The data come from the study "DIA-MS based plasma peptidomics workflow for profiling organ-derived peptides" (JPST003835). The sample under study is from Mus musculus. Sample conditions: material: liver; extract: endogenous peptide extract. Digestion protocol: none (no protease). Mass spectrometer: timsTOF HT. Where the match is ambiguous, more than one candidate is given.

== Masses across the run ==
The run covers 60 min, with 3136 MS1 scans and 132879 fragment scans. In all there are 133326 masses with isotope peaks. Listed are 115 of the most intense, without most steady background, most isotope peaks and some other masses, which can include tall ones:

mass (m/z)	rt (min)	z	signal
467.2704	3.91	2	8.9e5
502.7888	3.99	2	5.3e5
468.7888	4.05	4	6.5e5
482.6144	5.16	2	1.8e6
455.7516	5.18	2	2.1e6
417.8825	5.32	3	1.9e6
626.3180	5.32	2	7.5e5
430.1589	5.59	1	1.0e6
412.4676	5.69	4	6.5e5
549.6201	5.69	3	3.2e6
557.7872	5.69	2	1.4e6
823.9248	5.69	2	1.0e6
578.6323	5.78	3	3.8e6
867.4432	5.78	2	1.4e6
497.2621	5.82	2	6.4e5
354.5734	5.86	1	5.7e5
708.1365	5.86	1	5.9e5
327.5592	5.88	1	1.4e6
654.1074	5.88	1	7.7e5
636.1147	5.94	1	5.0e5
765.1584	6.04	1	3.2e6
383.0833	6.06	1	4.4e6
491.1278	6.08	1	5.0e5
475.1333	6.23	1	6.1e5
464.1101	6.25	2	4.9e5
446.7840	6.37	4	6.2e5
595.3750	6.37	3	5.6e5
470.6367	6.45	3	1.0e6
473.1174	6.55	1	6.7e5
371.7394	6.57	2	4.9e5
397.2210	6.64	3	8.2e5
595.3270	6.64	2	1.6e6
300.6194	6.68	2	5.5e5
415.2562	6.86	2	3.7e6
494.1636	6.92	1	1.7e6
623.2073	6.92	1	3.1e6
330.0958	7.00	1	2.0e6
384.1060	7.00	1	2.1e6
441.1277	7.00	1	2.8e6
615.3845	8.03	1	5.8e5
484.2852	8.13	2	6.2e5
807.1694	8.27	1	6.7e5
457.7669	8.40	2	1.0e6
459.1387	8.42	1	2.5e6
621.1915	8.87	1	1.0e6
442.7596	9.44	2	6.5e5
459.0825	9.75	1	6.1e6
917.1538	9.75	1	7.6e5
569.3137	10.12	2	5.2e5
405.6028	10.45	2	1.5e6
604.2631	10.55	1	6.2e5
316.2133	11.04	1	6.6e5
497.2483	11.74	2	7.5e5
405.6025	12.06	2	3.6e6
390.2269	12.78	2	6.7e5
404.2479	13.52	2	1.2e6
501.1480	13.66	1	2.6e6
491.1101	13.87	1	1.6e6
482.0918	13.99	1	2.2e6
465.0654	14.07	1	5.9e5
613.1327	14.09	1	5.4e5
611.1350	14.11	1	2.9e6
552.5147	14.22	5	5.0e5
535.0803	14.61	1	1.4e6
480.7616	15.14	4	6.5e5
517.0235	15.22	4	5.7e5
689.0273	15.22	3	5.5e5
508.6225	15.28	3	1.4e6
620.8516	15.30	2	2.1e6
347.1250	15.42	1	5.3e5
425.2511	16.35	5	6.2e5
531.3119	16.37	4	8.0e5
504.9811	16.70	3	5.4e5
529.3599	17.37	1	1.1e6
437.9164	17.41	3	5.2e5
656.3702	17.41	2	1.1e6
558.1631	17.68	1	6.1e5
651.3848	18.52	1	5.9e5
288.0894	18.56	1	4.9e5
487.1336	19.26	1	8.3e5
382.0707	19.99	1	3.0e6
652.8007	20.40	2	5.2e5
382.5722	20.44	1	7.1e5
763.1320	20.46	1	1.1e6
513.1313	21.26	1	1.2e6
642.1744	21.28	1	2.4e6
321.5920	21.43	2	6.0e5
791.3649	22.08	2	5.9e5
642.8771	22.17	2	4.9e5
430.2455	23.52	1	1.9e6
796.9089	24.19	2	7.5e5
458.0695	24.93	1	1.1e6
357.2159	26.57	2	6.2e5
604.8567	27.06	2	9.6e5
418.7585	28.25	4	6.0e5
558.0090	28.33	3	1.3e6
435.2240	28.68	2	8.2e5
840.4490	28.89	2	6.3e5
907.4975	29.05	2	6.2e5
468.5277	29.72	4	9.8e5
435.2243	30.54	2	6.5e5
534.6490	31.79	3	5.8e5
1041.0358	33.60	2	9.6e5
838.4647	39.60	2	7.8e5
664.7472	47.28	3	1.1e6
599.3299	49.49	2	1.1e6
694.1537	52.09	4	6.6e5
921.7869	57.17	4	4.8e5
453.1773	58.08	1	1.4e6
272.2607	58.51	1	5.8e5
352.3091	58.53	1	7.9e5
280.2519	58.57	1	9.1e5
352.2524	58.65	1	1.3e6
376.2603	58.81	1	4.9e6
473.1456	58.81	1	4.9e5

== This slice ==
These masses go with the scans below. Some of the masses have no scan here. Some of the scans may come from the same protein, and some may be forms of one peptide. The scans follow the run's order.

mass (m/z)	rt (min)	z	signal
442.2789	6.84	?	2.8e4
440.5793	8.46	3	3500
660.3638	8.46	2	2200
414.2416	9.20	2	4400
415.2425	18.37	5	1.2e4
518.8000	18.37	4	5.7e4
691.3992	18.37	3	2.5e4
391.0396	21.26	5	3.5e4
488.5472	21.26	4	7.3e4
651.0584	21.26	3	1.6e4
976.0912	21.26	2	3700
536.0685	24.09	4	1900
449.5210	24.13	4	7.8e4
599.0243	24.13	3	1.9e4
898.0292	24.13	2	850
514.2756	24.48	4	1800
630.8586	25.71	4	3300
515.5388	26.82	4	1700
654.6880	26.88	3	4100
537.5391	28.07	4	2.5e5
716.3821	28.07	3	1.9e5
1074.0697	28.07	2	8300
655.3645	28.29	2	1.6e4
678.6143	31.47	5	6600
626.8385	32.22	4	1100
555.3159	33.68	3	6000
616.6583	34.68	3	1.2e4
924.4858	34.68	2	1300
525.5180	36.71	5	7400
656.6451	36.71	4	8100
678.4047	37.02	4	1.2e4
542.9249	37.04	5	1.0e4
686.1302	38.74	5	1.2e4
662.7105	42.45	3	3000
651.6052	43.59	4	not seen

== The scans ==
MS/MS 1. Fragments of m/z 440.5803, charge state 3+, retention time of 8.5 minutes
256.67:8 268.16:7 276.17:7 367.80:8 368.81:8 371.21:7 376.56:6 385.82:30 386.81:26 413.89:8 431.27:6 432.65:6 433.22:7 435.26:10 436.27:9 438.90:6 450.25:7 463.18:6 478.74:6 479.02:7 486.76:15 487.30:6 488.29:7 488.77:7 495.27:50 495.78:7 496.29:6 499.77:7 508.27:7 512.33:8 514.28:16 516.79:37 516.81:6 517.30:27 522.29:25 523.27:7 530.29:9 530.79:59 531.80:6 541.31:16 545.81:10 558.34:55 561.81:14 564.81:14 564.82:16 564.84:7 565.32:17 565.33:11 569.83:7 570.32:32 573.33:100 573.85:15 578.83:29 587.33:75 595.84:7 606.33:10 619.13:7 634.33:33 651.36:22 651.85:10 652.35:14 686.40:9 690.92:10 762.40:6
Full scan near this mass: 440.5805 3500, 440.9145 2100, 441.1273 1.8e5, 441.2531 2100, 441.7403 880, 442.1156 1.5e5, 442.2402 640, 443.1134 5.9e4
Interpreted peaks:
b11++	587.33
b10++	530.79
y5	558.34
b9++	495.27
b6	634.33
y11-NH3++	570.32
y11++	578.83
y10++	522.29
y5-NH3	541.31
b9-NH3++	486.76
a6	606.33
y6	686.40
y11-H2O++	569.83
y4	487.30
b7	762.40
Interpretation: YLRGSGQARALQ
Assignment confidence: very strong
Also possible: -
Source protein: Peroxisomal bifunctional enzyme (Ehhadh, Q9DBM2)

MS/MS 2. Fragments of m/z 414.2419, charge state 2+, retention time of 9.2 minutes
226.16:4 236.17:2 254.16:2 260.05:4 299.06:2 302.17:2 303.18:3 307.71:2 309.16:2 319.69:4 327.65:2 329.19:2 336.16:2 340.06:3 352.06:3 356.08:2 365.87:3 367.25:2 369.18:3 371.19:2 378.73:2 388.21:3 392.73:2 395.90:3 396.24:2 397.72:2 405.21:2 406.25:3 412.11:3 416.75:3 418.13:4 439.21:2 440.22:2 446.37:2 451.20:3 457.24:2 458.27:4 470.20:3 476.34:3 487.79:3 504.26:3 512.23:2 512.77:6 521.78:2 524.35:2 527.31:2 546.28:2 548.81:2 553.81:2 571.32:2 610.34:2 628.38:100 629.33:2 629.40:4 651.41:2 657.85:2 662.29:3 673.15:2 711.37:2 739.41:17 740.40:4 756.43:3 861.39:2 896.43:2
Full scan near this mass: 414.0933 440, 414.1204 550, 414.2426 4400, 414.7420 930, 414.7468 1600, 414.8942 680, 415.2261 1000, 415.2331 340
Interpreted peaks:
y6	628.38
y7-NH3	739.41
y4	458.27
b6-H2O++	303.18
y7	756.43
int(RP)	254.16
y7++	378.73
int(IRP)	367.25
y3	302.17
Interpretation: AQGIRPVS
Assignment confidence: strong
Also possible: -
Source protein: Isochorismatase domain-containing protein 2A (Isoc2a, P85094)

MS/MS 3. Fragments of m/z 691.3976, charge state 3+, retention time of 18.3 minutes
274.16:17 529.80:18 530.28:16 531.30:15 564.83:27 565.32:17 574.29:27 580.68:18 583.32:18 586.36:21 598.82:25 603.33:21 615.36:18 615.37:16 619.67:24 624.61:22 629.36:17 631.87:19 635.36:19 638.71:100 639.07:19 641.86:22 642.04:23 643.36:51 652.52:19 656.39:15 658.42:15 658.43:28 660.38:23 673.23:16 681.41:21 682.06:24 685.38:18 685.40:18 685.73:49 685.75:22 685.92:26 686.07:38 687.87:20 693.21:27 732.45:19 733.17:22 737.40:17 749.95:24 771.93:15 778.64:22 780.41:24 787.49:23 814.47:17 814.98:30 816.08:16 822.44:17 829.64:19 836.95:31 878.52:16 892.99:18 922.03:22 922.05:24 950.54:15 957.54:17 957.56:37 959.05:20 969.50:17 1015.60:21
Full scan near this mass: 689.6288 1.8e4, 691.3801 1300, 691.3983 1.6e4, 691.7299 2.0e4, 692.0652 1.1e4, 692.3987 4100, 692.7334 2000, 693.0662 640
Interpreted peaks:
y16+++	638.71
b12++	643.36
p-NH3+++	685.73
y16++	957.56
y13++ isotope	814.98
y5	658.43
b6	574.29
y11++	685.92
y12++	749.95
y15++	922.03
b10++	529.80
p-H2O+++	685.38
b16++	892.99
y9++	565.32
y13++	814.47
y14++	878.52
b14++	771.93
Interpretation: SAASKEKKLDQVEKELLR
Assignment confidence: very strong
Also possible: -
Source protein: ATP synthase peripheral stalk subunit OSCP, mitochondrial (Atp5po, Q9DB20)

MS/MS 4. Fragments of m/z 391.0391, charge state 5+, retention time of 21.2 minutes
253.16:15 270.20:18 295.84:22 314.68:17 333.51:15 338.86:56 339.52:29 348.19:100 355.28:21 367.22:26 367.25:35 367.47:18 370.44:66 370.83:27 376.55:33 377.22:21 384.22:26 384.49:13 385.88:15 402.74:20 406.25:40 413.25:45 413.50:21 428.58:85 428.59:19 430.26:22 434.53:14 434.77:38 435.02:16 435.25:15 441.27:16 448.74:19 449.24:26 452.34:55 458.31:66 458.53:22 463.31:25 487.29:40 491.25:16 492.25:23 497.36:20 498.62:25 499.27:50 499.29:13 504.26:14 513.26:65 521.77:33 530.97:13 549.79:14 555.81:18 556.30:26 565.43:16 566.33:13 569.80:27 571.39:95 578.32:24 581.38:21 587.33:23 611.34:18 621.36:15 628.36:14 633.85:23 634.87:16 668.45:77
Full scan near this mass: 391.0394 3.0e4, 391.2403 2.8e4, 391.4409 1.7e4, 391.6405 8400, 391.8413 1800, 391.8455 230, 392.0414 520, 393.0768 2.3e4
Interpreted peaks:
b8+++	348.19
y5	571.39
b10+++	428.58
y6	668.45
y4	458.31
b8-NH3++	513.26
int(PIR)	367.25
b8++	521.77
b9-NH3++	569.80
b6-NH3++	384.22
b12+++	498.62
b9++	578.32
b10-NH3++	633.85
b7-NH3++	448.74
b5-NH3	611.34
b5++	314.68
b9+++	385.88
b5	628.36
Interpretation: RRTVDREELKPIRLLG
Assignment confidence: strong
Also possible: -
Source protein: Carnitine O-palmitoyltransferase 1, liver isoform (Cpt1a, P97742)

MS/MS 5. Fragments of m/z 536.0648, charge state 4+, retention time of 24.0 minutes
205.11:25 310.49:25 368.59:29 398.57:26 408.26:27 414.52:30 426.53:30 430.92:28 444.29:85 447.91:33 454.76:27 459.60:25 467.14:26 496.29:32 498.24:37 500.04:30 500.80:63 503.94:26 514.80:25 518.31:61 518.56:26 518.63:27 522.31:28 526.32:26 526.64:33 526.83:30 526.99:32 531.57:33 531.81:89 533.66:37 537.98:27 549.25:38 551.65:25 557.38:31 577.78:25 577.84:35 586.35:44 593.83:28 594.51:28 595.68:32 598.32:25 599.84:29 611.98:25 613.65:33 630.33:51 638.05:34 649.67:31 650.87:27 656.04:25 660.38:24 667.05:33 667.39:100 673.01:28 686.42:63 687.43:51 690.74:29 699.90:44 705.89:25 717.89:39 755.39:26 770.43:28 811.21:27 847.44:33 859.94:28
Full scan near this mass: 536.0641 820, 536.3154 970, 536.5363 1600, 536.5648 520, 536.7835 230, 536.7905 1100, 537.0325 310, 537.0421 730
Interpreted peaks:
p-NH3++++	531.81
y4	444.29
y6	686.42
y12++	699.90
y16+++	638.05
p-H2O++++	531.57
y17+++	667.05
y5	557.38
b11++	599.84
y18+++	690.74
b6-NH3	598.32
Interpretation: AASKEKKLDQVEKELLRVG
Assignment confidence: strong
Also possible: -
Source protein: ATP synthase peripheral stalk subunit OSCP, mitochondrial (Atp5po, Q9DB20)

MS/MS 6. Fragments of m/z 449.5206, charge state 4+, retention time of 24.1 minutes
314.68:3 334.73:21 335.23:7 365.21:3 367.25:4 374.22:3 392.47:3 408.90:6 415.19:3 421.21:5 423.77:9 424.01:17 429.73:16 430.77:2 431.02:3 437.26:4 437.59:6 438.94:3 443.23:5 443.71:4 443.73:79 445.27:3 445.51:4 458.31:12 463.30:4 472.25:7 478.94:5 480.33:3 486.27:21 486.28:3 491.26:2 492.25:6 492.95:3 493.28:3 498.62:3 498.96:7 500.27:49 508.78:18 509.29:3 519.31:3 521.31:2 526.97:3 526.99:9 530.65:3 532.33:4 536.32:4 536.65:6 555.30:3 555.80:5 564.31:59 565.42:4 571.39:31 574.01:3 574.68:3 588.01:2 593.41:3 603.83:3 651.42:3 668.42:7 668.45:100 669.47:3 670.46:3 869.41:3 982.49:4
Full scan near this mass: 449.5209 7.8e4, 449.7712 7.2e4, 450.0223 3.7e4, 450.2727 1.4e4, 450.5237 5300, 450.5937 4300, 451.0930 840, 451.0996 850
Against scan 4, this peptide measures about 156.11 Da lighter. Shared peaks include scan 4's y4, y5 and y6. Shifted by that mass, divided by the ion's charge: scan 4's b5 to 472.25 (b4 here), b8++ to 443.73 (b7++ here), b9++ to 500.27 (b8++ here).
Interpreted peaks:
y6	668.45
b7++	443.73
b9++	564.31
b8++	500.27
y5	571.39
y6++	334.73
y4	458.31
b4	472.25
b10+++	408.90
b13+++ isotope	536.65
b9-NH3++	555.80
p-NH3++++ isotope	445.51
b8-NH3	982.49
int(PIR)	367.25
b13+++	536.32
b12+++	498.62
y6-NH3	651.42
b14+++	574.01
int(PIRL)	480.33
b5++	314.68
b7-NH3	869.41
p-NH3++++	445.27
int(REE)	415.19
b9-H2O++	555.30
b10-H2O++	603.83
b8-H2O++	491.26
Interpretation: RTVDREELKPIRLLG
Assignment confidence: very strong
Also possible: -
Source protein: Carnitine O-palmitoyltransferase 1, liver isoform (Cpt1a, P97742)

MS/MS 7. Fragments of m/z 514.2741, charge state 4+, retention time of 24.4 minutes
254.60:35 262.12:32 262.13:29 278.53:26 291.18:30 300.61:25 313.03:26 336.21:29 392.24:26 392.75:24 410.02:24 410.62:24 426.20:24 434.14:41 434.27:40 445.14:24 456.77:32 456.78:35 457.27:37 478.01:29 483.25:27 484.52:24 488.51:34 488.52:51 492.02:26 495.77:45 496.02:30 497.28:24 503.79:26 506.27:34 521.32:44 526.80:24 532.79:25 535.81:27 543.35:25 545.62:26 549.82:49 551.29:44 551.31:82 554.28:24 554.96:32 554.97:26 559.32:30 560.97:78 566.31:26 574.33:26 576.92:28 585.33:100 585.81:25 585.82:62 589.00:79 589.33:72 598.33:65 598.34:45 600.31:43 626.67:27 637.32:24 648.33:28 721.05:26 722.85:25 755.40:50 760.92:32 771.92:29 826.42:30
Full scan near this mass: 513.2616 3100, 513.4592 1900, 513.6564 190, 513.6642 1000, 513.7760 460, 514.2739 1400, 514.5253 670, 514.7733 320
Interpreted peaks:
b10++	585.33
b15+++	598.33
b9++	549.82
y2	262.12
b8++	456.77
b5-H2O++	291.18
b13++	771.92
b7++	392.24
Interpretation: GRKKEALEWAMKNHLWG
Assignment confidence: strong
Also possible: -
Source protein: Protein transport protein Sec16B (Sec16b, Q91XT4)

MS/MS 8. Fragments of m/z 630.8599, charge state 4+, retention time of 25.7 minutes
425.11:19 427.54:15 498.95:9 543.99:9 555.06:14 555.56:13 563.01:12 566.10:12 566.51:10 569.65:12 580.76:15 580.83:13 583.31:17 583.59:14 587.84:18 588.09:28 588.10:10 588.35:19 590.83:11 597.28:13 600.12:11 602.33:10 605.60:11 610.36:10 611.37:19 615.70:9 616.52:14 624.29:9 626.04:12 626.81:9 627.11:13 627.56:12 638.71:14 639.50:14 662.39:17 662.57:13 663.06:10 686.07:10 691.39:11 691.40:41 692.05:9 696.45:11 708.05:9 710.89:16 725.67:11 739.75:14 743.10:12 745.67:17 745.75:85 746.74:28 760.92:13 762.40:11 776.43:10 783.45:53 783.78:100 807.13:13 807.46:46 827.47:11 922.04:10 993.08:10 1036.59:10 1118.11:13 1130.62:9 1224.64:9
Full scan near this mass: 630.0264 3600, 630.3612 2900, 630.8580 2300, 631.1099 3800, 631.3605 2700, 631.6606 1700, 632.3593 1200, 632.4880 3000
Interpreted peaks:
y20+++ isotope	783.78
y19+++	745.75
y20+++	783.45
y18+++	691.40
y20++++ isotope	588.09
y20++++	587.84
y17+++	662.39
y16+++	638.71
y21+++	807.13
y19++	1118.11
y21++++	605.60
y17++	993.08
y18++	1036.59
y15++	922.04
Interpretation: TALYSAASKEKKLDQVEKELLR
Assignment confidence: strong
Also possible: -
Source protein: ATP synthase peripheral stalk subunit OSCP, mitochondrial (Atp5po, Q9DB20)

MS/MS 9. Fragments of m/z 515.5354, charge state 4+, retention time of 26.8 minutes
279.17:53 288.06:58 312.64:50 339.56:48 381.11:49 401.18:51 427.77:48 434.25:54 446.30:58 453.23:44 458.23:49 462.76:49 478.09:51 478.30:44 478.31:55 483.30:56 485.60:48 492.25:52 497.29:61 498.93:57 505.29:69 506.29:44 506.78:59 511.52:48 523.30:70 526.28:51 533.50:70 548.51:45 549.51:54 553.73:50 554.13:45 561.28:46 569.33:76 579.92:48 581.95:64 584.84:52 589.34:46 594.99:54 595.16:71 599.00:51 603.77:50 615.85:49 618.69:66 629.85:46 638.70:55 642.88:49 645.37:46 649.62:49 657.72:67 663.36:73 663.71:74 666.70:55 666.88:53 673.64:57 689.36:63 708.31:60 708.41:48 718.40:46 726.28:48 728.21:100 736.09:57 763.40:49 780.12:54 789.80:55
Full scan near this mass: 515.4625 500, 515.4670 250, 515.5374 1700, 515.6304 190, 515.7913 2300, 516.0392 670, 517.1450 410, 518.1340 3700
Interpreted peaks:
y17+++	663.36
b5	523.30
b5-H2O	505.29
y2	279.17
y5-H2O	589.34
y11-H2O++	629.85
b13-NH3++	718.40
y4	478.30
Interpretation: ASVKHPYEVAIKEEAKLF
Assignment confidence: weak
Also possible: -
Source protein: Peroxisomal bifunctional enzyme (Ehhadh, Q9DBM2), if the peptide is right

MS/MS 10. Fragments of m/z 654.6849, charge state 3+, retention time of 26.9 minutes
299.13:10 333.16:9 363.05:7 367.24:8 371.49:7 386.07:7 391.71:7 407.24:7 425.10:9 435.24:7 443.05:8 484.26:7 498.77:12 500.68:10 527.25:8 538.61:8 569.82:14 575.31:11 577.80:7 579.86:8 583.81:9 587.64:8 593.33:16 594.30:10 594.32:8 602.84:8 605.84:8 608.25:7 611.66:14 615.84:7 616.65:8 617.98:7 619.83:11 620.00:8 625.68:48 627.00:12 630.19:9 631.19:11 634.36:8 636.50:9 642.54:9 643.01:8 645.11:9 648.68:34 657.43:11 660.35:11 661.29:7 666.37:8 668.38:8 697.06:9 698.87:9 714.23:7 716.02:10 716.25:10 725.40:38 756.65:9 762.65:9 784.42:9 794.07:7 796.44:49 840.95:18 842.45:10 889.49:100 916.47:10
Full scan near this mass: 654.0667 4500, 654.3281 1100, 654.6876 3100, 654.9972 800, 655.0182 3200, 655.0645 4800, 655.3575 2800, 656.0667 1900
Interpreted peaks:
y16++	889.49
y8	796.44
y17+++	625.68
y7	725.40
p-H2O+++	648.68
y15++	840.95
y16+++	593.33
y10++	498.77
b10-NH3++	575.31
y14++	784.42
b10++	583.81
y6	668.38
b6-H2O	634.36
Interpretation: SPPLKEWQSLAGPHSSKL
Assignment confidence: strong
Also possible: -
Source protein: Peroxisomal bifunctional enzyme (Ehhadh, Q9DBM2)

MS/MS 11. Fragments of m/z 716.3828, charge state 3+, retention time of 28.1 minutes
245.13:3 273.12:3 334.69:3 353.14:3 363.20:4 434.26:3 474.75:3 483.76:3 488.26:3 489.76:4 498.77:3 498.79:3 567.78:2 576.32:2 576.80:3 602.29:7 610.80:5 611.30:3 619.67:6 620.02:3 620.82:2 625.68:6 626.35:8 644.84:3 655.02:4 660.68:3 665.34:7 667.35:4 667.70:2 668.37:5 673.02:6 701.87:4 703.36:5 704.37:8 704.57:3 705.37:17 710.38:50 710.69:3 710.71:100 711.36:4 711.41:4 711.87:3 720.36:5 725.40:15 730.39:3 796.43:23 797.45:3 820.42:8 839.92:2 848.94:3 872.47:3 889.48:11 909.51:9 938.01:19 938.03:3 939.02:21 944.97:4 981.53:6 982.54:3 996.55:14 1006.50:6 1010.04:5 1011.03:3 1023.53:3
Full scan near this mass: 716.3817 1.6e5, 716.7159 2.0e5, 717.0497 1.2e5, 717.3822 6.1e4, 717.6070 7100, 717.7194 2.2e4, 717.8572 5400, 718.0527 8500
Relative to scan 10, the neutral mass is about 185.09 Da heavier. Recurring here: that scan's y6, y7, y8, y10++, y16++ and y17+++.
Interpreted peaks:
p-NH3+++	710.71
p-H2O+++	710.38
y8	796.43
y17++	938.01
y7	725.40
y10	996.55
y16++	889.48
y9	909.51
b8-NH3	820.42
y17+++	625.68
b9-NH3	1006.50
y18++	981.53
y6	668.37
b13-NH3++	703.36
y13++	720.36
y19++	1010.04
b11-H2O++	610.80
b12-H2O++	667.35
y13-H2O++	711.36
y7++	363.20
b3	273.12
y6++	334.69
b9	1023.53
y10++	498.77
b4-NH3	353.14
a3	245.13
b13++	711.87
y4	434.26
b11-NH3++	611.30
b16-NH3++	848.94
b10-NH3++	567.78
Interpretation: QGSPPLKEWQSLAGPHSSKL
Assignment confidence: very strong
Also possible: -
Source protein: Peroxisomal bifunctional enzyme (Ehhadh, Q9DBM2)

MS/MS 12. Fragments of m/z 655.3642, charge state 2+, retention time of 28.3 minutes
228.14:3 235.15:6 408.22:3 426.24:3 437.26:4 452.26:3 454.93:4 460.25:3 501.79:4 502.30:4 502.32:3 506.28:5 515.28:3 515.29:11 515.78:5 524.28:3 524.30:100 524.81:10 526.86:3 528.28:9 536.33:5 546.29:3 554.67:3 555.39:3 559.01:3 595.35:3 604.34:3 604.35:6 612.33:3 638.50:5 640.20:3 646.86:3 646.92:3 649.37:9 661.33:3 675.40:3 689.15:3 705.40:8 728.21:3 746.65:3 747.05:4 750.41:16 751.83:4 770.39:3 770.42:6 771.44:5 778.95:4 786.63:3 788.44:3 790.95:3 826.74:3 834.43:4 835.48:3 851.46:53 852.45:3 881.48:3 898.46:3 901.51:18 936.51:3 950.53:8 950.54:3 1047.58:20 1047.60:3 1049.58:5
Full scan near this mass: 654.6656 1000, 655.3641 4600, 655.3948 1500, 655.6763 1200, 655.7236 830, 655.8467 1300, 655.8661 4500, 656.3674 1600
Interpreted peaks:
y9++	524.30
y7	851.46
y9	1047.58
y6	750.41
y9-H2O++	515.29
y5	649.37
y8	950.53
a2	235.15
y9-NH3++	515.78
y4	502.30
y7-NH3	834.43
int(PVTTF)	546.29
int(NL)	228.14
b8-NH3++	460.25
b8	936.51
Interpretation: YVPVTTFKNLQ
Assignment confidence: strong
Also possible: -

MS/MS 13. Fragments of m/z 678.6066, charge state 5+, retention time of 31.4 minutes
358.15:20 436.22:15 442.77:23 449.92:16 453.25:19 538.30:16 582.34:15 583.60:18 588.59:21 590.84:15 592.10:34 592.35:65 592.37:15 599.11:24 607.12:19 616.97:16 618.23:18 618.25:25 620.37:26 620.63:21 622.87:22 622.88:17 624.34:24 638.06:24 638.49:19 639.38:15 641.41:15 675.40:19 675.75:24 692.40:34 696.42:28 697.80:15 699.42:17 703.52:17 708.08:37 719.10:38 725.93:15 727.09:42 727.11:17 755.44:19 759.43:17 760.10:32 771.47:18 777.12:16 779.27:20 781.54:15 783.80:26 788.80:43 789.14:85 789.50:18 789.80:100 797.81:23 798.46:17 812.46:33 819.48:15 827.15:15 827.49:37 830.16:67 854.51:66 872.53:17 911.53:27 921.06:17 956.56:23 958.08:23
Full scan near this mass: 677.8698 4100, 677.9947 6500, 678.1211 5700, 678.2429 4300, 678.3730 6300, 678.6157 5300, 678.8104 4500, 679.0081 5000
Interpreted peaks: -
Interpretation: unknown

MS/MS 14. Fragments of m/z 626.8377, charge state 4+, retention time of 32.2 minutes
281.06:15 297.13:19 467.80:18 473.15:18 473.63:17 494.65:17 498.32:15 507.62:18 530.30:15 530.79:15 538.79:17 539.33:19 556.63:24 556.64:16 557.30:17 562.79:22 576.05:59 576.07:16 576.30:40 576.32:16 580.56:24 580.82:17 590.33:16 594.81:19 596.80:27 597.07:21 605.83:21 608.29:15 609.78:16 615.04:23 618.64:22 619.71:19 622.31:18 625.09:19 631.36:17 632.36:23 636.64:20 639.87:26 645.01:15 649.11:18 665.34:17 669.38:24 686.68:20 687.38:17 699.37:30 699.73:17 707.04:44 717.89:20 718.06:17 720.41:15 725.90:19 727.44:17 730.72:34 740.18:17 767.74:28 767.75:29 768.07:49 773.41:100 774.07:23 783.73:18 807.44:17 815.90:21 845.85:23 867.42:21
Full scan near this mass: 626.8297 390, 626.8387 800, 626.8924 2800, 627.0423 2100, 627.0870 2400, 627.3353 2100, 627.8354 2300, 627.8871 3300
Interpreted peaks:
y20+++	773.41
y18+++	707.04
y19+++	730.72
y11++	639.87
y14+++	556.63
y7	867.42
y2	297.13
y11-NH3++	631.36
y10++	590.33
y16+++	645.01
Interpretation: SVQASVKHPYEVAIKEEAKLFM
Assignment confidence: strong
Also possible: -
Source protein: Peroxisomal bifunctional enzyme (Ehhadh, Q9DBM2)

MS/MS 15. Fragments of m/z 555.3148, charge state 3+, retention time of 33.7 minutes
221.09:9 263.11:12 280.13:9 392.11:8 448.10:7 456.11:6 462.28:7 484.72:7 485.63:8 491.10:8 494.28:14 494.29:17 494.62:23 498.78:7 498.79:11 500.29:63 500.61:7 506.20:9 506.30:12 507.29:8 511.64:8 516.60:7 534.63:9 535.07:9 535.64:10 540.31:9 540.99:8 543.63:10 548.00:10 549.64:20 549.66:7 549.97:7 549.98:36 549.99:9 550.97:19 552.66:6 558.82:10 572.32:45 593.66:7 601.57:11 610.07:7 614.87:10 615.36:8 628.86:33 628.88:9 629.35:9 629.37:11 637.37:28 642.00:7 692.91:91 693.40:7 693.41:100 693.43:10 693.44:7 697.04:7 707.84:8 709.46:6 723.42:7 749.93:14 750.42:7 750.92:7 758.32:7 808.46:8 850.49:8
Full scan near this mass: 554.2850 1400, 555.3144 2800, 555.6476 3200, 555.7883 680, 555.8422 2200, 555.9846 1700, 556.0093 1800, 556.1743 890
Interpreted peaks:
b12++ isotope	693.41
b12++	692.91
b10++	572.32
p-NH3+++ isotope	549.98
b11++	628.86
p-NH3+++	549.64
b13++	749.93
y2	280.13
b8-NH3	850.49
b9++	498.78
Interpretation: ARARIVAEEFLKNF
Assignment confidence: strong
Also possible: -
Source protein: Actin-related protein 2/3 complex subunit 4 (Arpc4, P59999)

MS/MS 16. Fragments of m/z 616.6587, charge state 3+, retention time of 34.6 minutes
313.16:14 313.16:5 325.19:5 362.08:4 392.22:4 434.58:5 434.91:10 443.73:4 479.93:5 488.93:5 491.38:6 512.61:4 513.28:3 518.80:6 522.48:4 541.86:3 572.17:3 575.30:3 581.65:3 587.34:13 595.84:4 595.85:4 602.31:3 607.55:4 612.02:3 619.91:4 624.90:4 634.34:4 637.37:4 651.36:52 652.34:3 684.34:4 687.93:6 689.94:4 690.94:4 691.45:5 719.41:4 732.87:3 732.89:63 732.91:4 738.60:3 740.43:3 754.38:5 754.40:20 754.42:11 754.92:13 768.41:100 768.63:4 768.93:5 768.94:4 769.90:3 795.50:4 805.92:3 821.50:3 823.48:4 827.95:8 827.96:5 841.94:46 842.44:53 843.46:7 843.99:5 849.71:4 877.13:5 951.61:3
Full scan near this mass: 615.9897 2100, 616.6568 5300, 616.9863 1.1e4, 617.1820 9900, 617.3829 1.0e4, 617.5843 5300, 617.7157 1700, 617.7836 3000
Interpreted peaks:
b14++	768.41
b13++	732.89
b15++ isotope	842.44
b12++	651.36
b15++	841.94
y2	313.16
b11++	587.34
b6	634.34
Interpretation: YLRGSGQARALQYAFF
Assignment confidence: strong
Also possible: -
Source protein: Peroxisomal bifunctional enzyme (Ehhadh, Q9DBM2)

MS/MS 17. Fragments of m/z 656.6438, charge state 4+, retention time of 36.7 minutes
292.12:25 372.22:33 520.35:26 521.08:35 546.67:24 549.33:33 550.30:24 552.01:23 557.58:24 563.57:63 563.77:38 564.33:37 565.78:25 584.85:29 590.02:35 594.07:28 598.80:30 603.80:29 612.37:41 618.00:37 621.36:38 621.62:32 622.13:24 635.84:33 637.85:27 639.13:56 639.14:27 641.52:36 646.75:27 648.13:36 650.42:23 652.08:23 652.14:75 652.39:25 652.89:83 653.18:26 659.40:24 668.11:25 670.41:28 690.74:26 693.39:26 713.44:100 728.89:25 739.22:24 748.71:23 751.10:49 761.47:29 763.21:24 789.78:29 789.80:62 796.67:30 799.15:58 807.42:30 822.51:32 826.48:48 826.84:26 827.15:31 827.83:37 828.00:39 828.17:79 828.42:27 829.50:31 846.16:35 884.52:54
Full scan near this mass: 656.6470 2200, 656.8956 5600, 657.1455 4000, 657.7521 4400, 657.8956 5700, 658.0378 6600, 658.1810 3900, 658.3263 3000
Interpreted peaks:
y12++	713.44
y21+++ isotope	828.17
p-H2O++++	652.14
y15++	884.52
b20+++	751.10
b22+++	826.48
y21+++	827.83
y15+++	590.02
b7++	372.22
y17+++	670.41
y9++	520.35
p-NH3++++	652.39
b10++	550.30
Interpretation: AASKEKKLDQVEKELLRVGQLLK
Assignment confidence: strong
Also possible: -
Source protein: ATP synthase peripheral stalk subunit OSCP, mitochondrial (Atp5po, Q9DB20)

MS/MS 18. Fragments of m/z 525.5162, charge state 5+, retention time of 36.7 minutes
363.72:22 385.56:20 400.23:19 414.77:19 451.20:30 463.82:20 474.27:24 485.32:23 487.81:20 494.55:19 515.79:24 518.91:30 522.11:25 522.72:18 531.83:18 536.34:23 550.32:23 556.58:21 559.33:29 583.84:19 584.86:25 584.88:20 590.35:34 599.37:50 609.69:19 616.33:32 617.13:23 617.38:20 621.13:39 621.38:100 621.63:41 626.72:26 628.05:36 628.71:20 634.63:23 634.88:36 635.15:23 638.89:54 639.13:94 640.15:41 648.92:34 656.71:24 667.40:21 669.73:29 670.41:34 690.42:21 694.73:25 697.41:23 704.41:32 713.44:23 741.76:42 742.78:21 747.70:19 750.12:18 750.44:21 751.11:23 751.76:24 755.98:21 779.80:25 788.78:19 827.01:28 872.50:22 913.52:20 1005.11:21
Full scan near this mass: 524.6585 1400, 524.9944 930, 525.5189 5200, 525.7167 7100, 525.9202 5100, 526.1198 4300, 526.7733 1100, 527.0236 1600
Same neutral mass as scan 17, in a different charge state and at about the same time. The peaks in common include scan 17's b20+++, y12++ and y17+++.
Interpreted peaks:
y11++	648.92
y17+++	670.41
y14++	827.01
p-NH3^5	522.11
y12++	713.44
b20+++	751.11
b10++	550.32
y17++	1005.11
y10++	584.88
y8++	463.82
b11+++	400.23
b21+++	788.78
Interpretation: AASKEKKLDQVEKELLRVGQLLK
Assignment confidence: strong
Also possible: -
Source protein: ATP synthase peripheral stalk subunit OSCP, mitochondrial (Atp5po, Q9DB20)

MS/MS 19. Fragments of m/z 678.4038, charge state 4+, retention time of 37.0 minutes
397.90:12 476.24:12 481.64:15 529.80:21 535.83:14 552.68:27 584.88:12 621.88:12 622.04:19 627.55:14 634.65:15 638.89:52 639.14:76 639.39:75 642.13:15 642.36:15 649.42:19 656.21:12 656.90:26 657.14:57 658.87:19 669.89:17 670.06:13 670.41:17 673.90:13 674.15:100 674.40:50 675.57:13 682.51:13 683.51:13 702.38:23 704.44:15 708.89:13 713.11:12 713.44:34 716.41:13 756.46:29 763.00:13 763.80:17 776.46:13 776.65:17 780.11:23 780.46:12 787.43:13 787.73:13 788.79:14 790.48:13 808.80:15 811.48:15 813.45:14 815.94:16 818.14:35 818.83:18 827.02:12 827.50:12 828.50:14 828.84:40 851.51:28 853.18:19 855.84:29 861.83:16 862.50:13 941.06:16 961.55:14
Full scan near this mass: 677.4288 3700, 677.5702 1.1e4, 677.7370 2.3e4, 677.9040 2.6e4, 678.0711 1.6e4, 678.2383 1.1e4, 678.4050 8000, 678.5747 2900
Relative to scan 17, this peptide measures about 87.04 Da heavier. Recurring here: scan 17's y12++ and y17+++. Moved by the same mass, divided by the ion's charge: scan 17's b20+++ to 780.11 (b21+++ here).
Interpreted peaks:
p-NH3++++	674.15
y22++++ isotope	639.14
y22++++	638.89
p-NH3++++ isotope	674.40
y12++	713.44
y22+++	851.51
b21+++	780.11
b7	702.38
b10++	529.80
y17+++	670.41
y16++	941.06
y12-H2O++	704.44
b8-NH3	813.45
p-H2O++++	673.90
y10++	584.88
y18+++	713.11
y14++	827.02
Interpretation: SAASKEKKLDQVEKELLRVGQLLK
Assignment confidence: strong
Also possible: -
Source protein: ATP synthase peripheral stalk subunit OSCP, mitochondrial (Atp5po, Q9DB20)

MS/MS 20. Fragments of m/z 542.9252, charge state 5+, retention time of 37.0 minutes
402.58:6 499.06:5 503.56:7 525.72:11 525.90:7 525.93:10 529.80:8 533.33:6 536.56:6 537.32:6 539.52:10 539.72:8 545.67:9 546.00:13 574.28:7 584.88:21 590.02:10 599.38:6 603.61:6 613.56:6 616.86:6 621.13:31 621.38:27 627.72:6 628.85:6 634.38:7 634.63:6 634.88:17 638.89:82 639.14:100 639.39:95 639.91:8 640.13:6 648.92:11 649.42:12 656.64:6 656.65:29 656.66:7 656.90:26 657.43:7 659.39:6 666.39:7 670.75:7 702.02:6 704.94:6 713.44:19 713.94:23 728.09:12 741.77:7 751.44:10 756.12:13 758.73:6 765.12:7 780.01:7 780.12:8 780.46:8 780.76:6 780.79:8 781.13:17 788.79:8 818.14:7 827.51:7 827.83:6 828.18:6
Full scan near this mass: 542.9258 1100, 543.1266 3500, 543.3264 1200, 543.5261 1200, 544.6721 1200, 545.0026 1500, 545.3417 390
Same neutral mass as scan 19, in a different charge state and at about the same time. The peaks in common include scan 19's b10++, b21+++, y10++ and y12++.
Interpreted peaks:
y12++ isotope	713.94
y10++	584.88
y12++	713.44
y19+++	756.12
y11++ isotope	649.42
y11++	648.92
y15+++	590.02
p-NH3^5	539.52
b21+++	780.12
p-NH3^5 isotope	539.72
y11-H2O++	639.91
b10++	529.80
y6	657.43
b6	574.28
y21+++	827.83
y16+++	627.72
y12-NH3++	704.94
Interpretation: SAASKEKKLDQVEKELLRVGQLLK
Assignment confidence: strong
Also possible: -
Source protein: ATP synthase peripheral stalk subunit OSCP, mitochondrial (Atp5po, Q9DB20)

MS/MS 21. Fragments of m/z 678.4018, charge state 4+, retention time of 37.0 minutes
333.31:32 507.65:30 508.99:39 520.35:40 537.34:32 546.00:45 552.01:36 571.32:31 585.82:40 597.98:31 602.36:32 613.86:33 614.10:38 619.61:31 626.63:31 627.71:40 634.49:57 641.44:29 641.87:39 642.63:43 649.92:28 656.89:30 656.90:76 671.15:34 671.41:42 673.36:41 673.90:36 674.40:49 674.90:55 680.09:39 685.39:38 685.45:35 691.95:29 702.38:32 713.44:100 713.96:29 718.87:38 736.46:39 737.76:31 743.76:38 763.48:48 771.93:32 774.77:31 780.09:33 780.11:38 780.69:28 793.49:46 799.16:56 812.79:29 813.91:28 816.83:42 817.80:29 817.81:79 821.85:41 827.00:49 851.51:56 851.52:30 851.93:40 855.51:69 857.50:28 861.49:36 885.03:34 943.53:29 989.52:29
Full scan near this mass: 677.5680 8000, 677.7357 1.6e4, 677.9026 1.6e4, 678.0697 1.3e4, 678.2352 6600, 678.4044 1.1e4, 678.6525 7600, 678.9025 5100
The same precursor as scan 19 and at about the same time. Shared peaks include scan 19's b7, b21+++, y12++, y14++ and y22+++.
Interpreted peaks:
y12++	713.44
b23+++	855.51
y22+++	851.51
y14++	827.00
y9++	520.35
y16+++	627.71
y13+++	508.99
b18+++	685.39
b21+++	780.11
p-H2O++++	673.90
b7	702.38
b14++	771.93
b22+++	817.80
Interpretation: SAASKEKKLDQVEKELLRVGQLLK
Assignment confidence: very strong
Also possible: -
Source protein: ATP synthase peripheral stalk subunit OSCP, mitochondrial (Atp5po, Q9DB20)

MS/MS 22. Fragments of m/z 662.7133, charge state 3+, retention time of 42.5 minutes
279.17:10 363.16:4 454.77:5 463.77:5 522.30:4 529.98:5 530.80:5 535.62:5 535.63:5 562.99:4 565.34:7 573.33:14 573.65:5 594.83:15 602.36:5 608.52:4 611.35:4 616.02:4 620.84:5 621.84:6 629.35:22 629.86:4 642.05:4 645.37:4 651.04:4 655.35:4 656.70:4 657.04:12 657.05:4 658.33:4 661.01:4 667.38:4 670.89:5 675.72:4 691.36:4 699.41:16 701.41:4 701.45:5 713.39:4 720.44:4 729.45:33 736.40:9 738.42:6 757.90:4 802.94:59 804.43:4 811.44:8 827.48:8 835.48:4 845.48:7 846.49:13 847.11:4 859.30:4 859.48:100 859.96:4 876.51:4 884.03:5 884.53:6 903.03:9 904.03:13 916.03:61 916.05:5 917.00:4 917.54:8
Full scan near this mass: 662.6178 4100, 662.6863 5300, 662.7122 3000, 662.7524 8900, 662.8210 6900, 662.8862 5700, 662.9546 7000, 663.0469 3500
Interpreted peaks:
y13++	802.94
b6	729.45
y10++	629.35
y5	699.41
b10++	594.83
b14++	846.49
p-NH3+++	657.04
b15++	903.03
a6	701.45
y10-NH3++	620.84
b9++	530.80
y7++	463.77
y13+++	535.63
Interpretation: RPKSFIPSFQVYKLLY
Assignment confidence: strong
Also possible: -
Source protein: Protein transport protein Sec16B (Sec16b, Q91XT4)

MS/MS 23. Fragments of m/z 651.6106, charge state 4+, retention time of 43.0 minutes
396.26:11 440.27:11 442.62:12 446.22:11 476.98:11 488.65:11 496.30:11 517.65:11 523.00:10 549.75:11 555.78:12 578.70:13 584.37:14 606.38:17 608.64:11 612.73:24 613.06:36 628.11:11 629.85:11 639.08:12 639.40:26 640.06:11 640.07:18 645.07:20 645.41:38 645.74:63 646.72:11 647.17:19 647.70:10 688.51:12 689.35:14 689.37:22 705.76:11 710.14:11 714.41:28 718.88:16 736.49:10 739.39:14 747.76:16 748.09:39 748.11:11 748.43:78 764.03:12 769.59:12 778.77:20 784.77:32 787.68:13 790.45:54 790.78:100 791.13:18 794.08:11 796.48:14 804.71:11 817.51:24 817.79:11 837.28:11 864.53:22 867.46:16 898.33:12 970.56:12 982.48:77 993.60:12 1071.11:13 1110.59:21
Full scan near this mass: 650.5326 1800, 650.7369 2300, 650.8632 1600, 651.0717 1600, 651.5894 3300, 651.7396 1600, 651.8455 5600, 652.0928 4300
Interpreted peaks:
y21+++ isotope	790.78
y20+++ 2nd isotope	748.43
y8	982.48
y21+++	790.45
y20+++ isotope	748.09
y12++	689.37
y9	1110.59
y20+++	747.76
y7	867.46
y17++	970.56
y9++	555.78
y22++++	629.85
Interpretation: SFQTSLPRLPVPAVKDTVSRYLE
Assignment confidence: strong
Also possible: -
Source protein: Carnitine O-palmitoyltransferase 1, liver isoform (Cpt1a, P97742)

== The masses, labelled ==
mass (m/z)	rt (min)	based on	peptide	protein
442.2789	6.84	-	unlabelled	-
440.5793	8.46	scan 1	YLRGSGQARALQ	Ehhadh
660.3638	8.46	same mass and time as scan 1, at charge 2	YLRGSGQARALQ	Ehhadh
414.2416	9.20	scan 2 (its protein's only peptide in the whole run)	AQGIRPVS	Isoc2a (rests on one peptide)
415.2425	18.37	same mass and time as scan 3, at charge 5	SAASKEKKLDQVEKELLR	Atp5po
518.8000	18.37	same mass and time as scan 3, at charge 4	SAASKEKKLDQVEKELLR	Atp5po
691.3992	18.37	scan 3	SAASKEKKLDQVEKELLR	Atp5po
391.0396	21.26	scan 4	RRTVDREELKPIRLLG	Cpt1a
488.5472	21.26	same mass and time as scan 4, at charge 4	RRTVDREELKPIRLLG	Cpt1a
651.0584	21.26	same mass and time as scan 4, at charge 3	RRTVDREELKPIRLLG	Cpt1a
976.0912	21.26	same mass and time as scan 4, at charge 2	RRTVDREELKPIRLLG	Cpt1a
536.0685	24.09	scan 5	AASKEKKLDQVEKELLRVG	Atp5po
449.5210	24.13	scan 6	RTVDREELKPIRLLG	Cpt1a
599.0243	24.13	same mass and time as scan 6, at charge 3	RTVDREELKPIRLLG	Cpt1a
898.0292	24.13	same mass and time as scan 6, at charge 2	RTVDREELKPIRLLG	Cpt1a
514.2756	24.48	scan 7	GRKKEALEWAMKNHLWG	Sec16b
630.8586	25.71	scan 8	TALYSAASKEKKLDQVEKELLR	Atp5po
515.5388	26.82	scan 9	ASVKHPYEVAIKEEAKLF (uncertain)	Ehhadh, if the peptide is right
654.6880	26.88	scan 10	SPPLKEWQSLAGPHSSKL	Ehhadh
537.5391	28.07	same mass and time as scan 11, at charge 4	QGSPPLKEWQSLAGPHSSKL	Ehhadh
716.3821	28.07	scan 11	QGSPPLKEWQSLAGPHSSKL	Ehhadh
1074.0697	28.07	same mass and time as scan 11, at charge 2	QGSPPLKEWQSLAGPHSSKL	Ehhadh
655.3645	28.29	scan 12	YVPVTTFKNLQ	-
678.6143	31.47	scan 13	unlabelled	-
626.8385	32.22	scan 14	SVQASVKHPYEVAIKEEAKLFM	Ehhadh
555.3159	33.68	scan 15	ARARIVAEEFLKNF	Arpc4
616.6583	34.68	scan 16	YLRGSGQARALQYAFF	Ehhadh
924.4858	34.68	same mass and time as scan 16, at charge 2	YLRGSGQARALQYAFF	Ehhadh
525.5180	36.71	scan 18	AASKEKKLDQVEKELLRVGQLLK	Atp5po
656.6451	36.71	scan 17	AASKEKKLDQVEKELLRVGQLLK	Atp5po
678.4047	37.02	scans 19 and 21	SAASKEKKLDQVEKELLRVGQLLK	Atp5po
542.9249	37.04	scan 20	SAASKEKKLDQVEKELLRVGQLLK	Atp5po
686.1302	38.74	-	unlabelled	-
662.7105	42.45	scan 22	RPKSFIPSFQVYKLLY	Sec16b
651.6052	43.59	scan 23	SFQTSLPRLPVPAVKDTVSRYLE	Cpt1a

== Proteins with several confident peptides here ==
- Scans 1, 10, 11, 14 and 16: 5 peptides of Peroxisomal bifunctional enzyme (Ehhadh, Q9DBM2). These scans cover residues 234-271 and 699-718 of its 718 residues. Scan 9 may belong here too.
- Scans 3, 5, 8, 17, 18, 19, 20 and 21: 5 peptides of ATP synthase peripheral stalk subunit OSCP, mitochondrial (Atp5po, Q9DB20). These scans cover residues 43-70 of its 213 residues.
- Scans 4, 6 and 23: 3 peptides of Carnitine O-palmitoyltransferase 1, liver isoform (Cpt1a, P97742). These scans cover residues 166-188 and 283-298 of its 773 residues.
- Scans 7 and 22: 2 peptides of Protein transport protein Sec16B (Sec16b, Q91XT4). These scans cover residues 444-460 and 610-625 of its 1051 residues.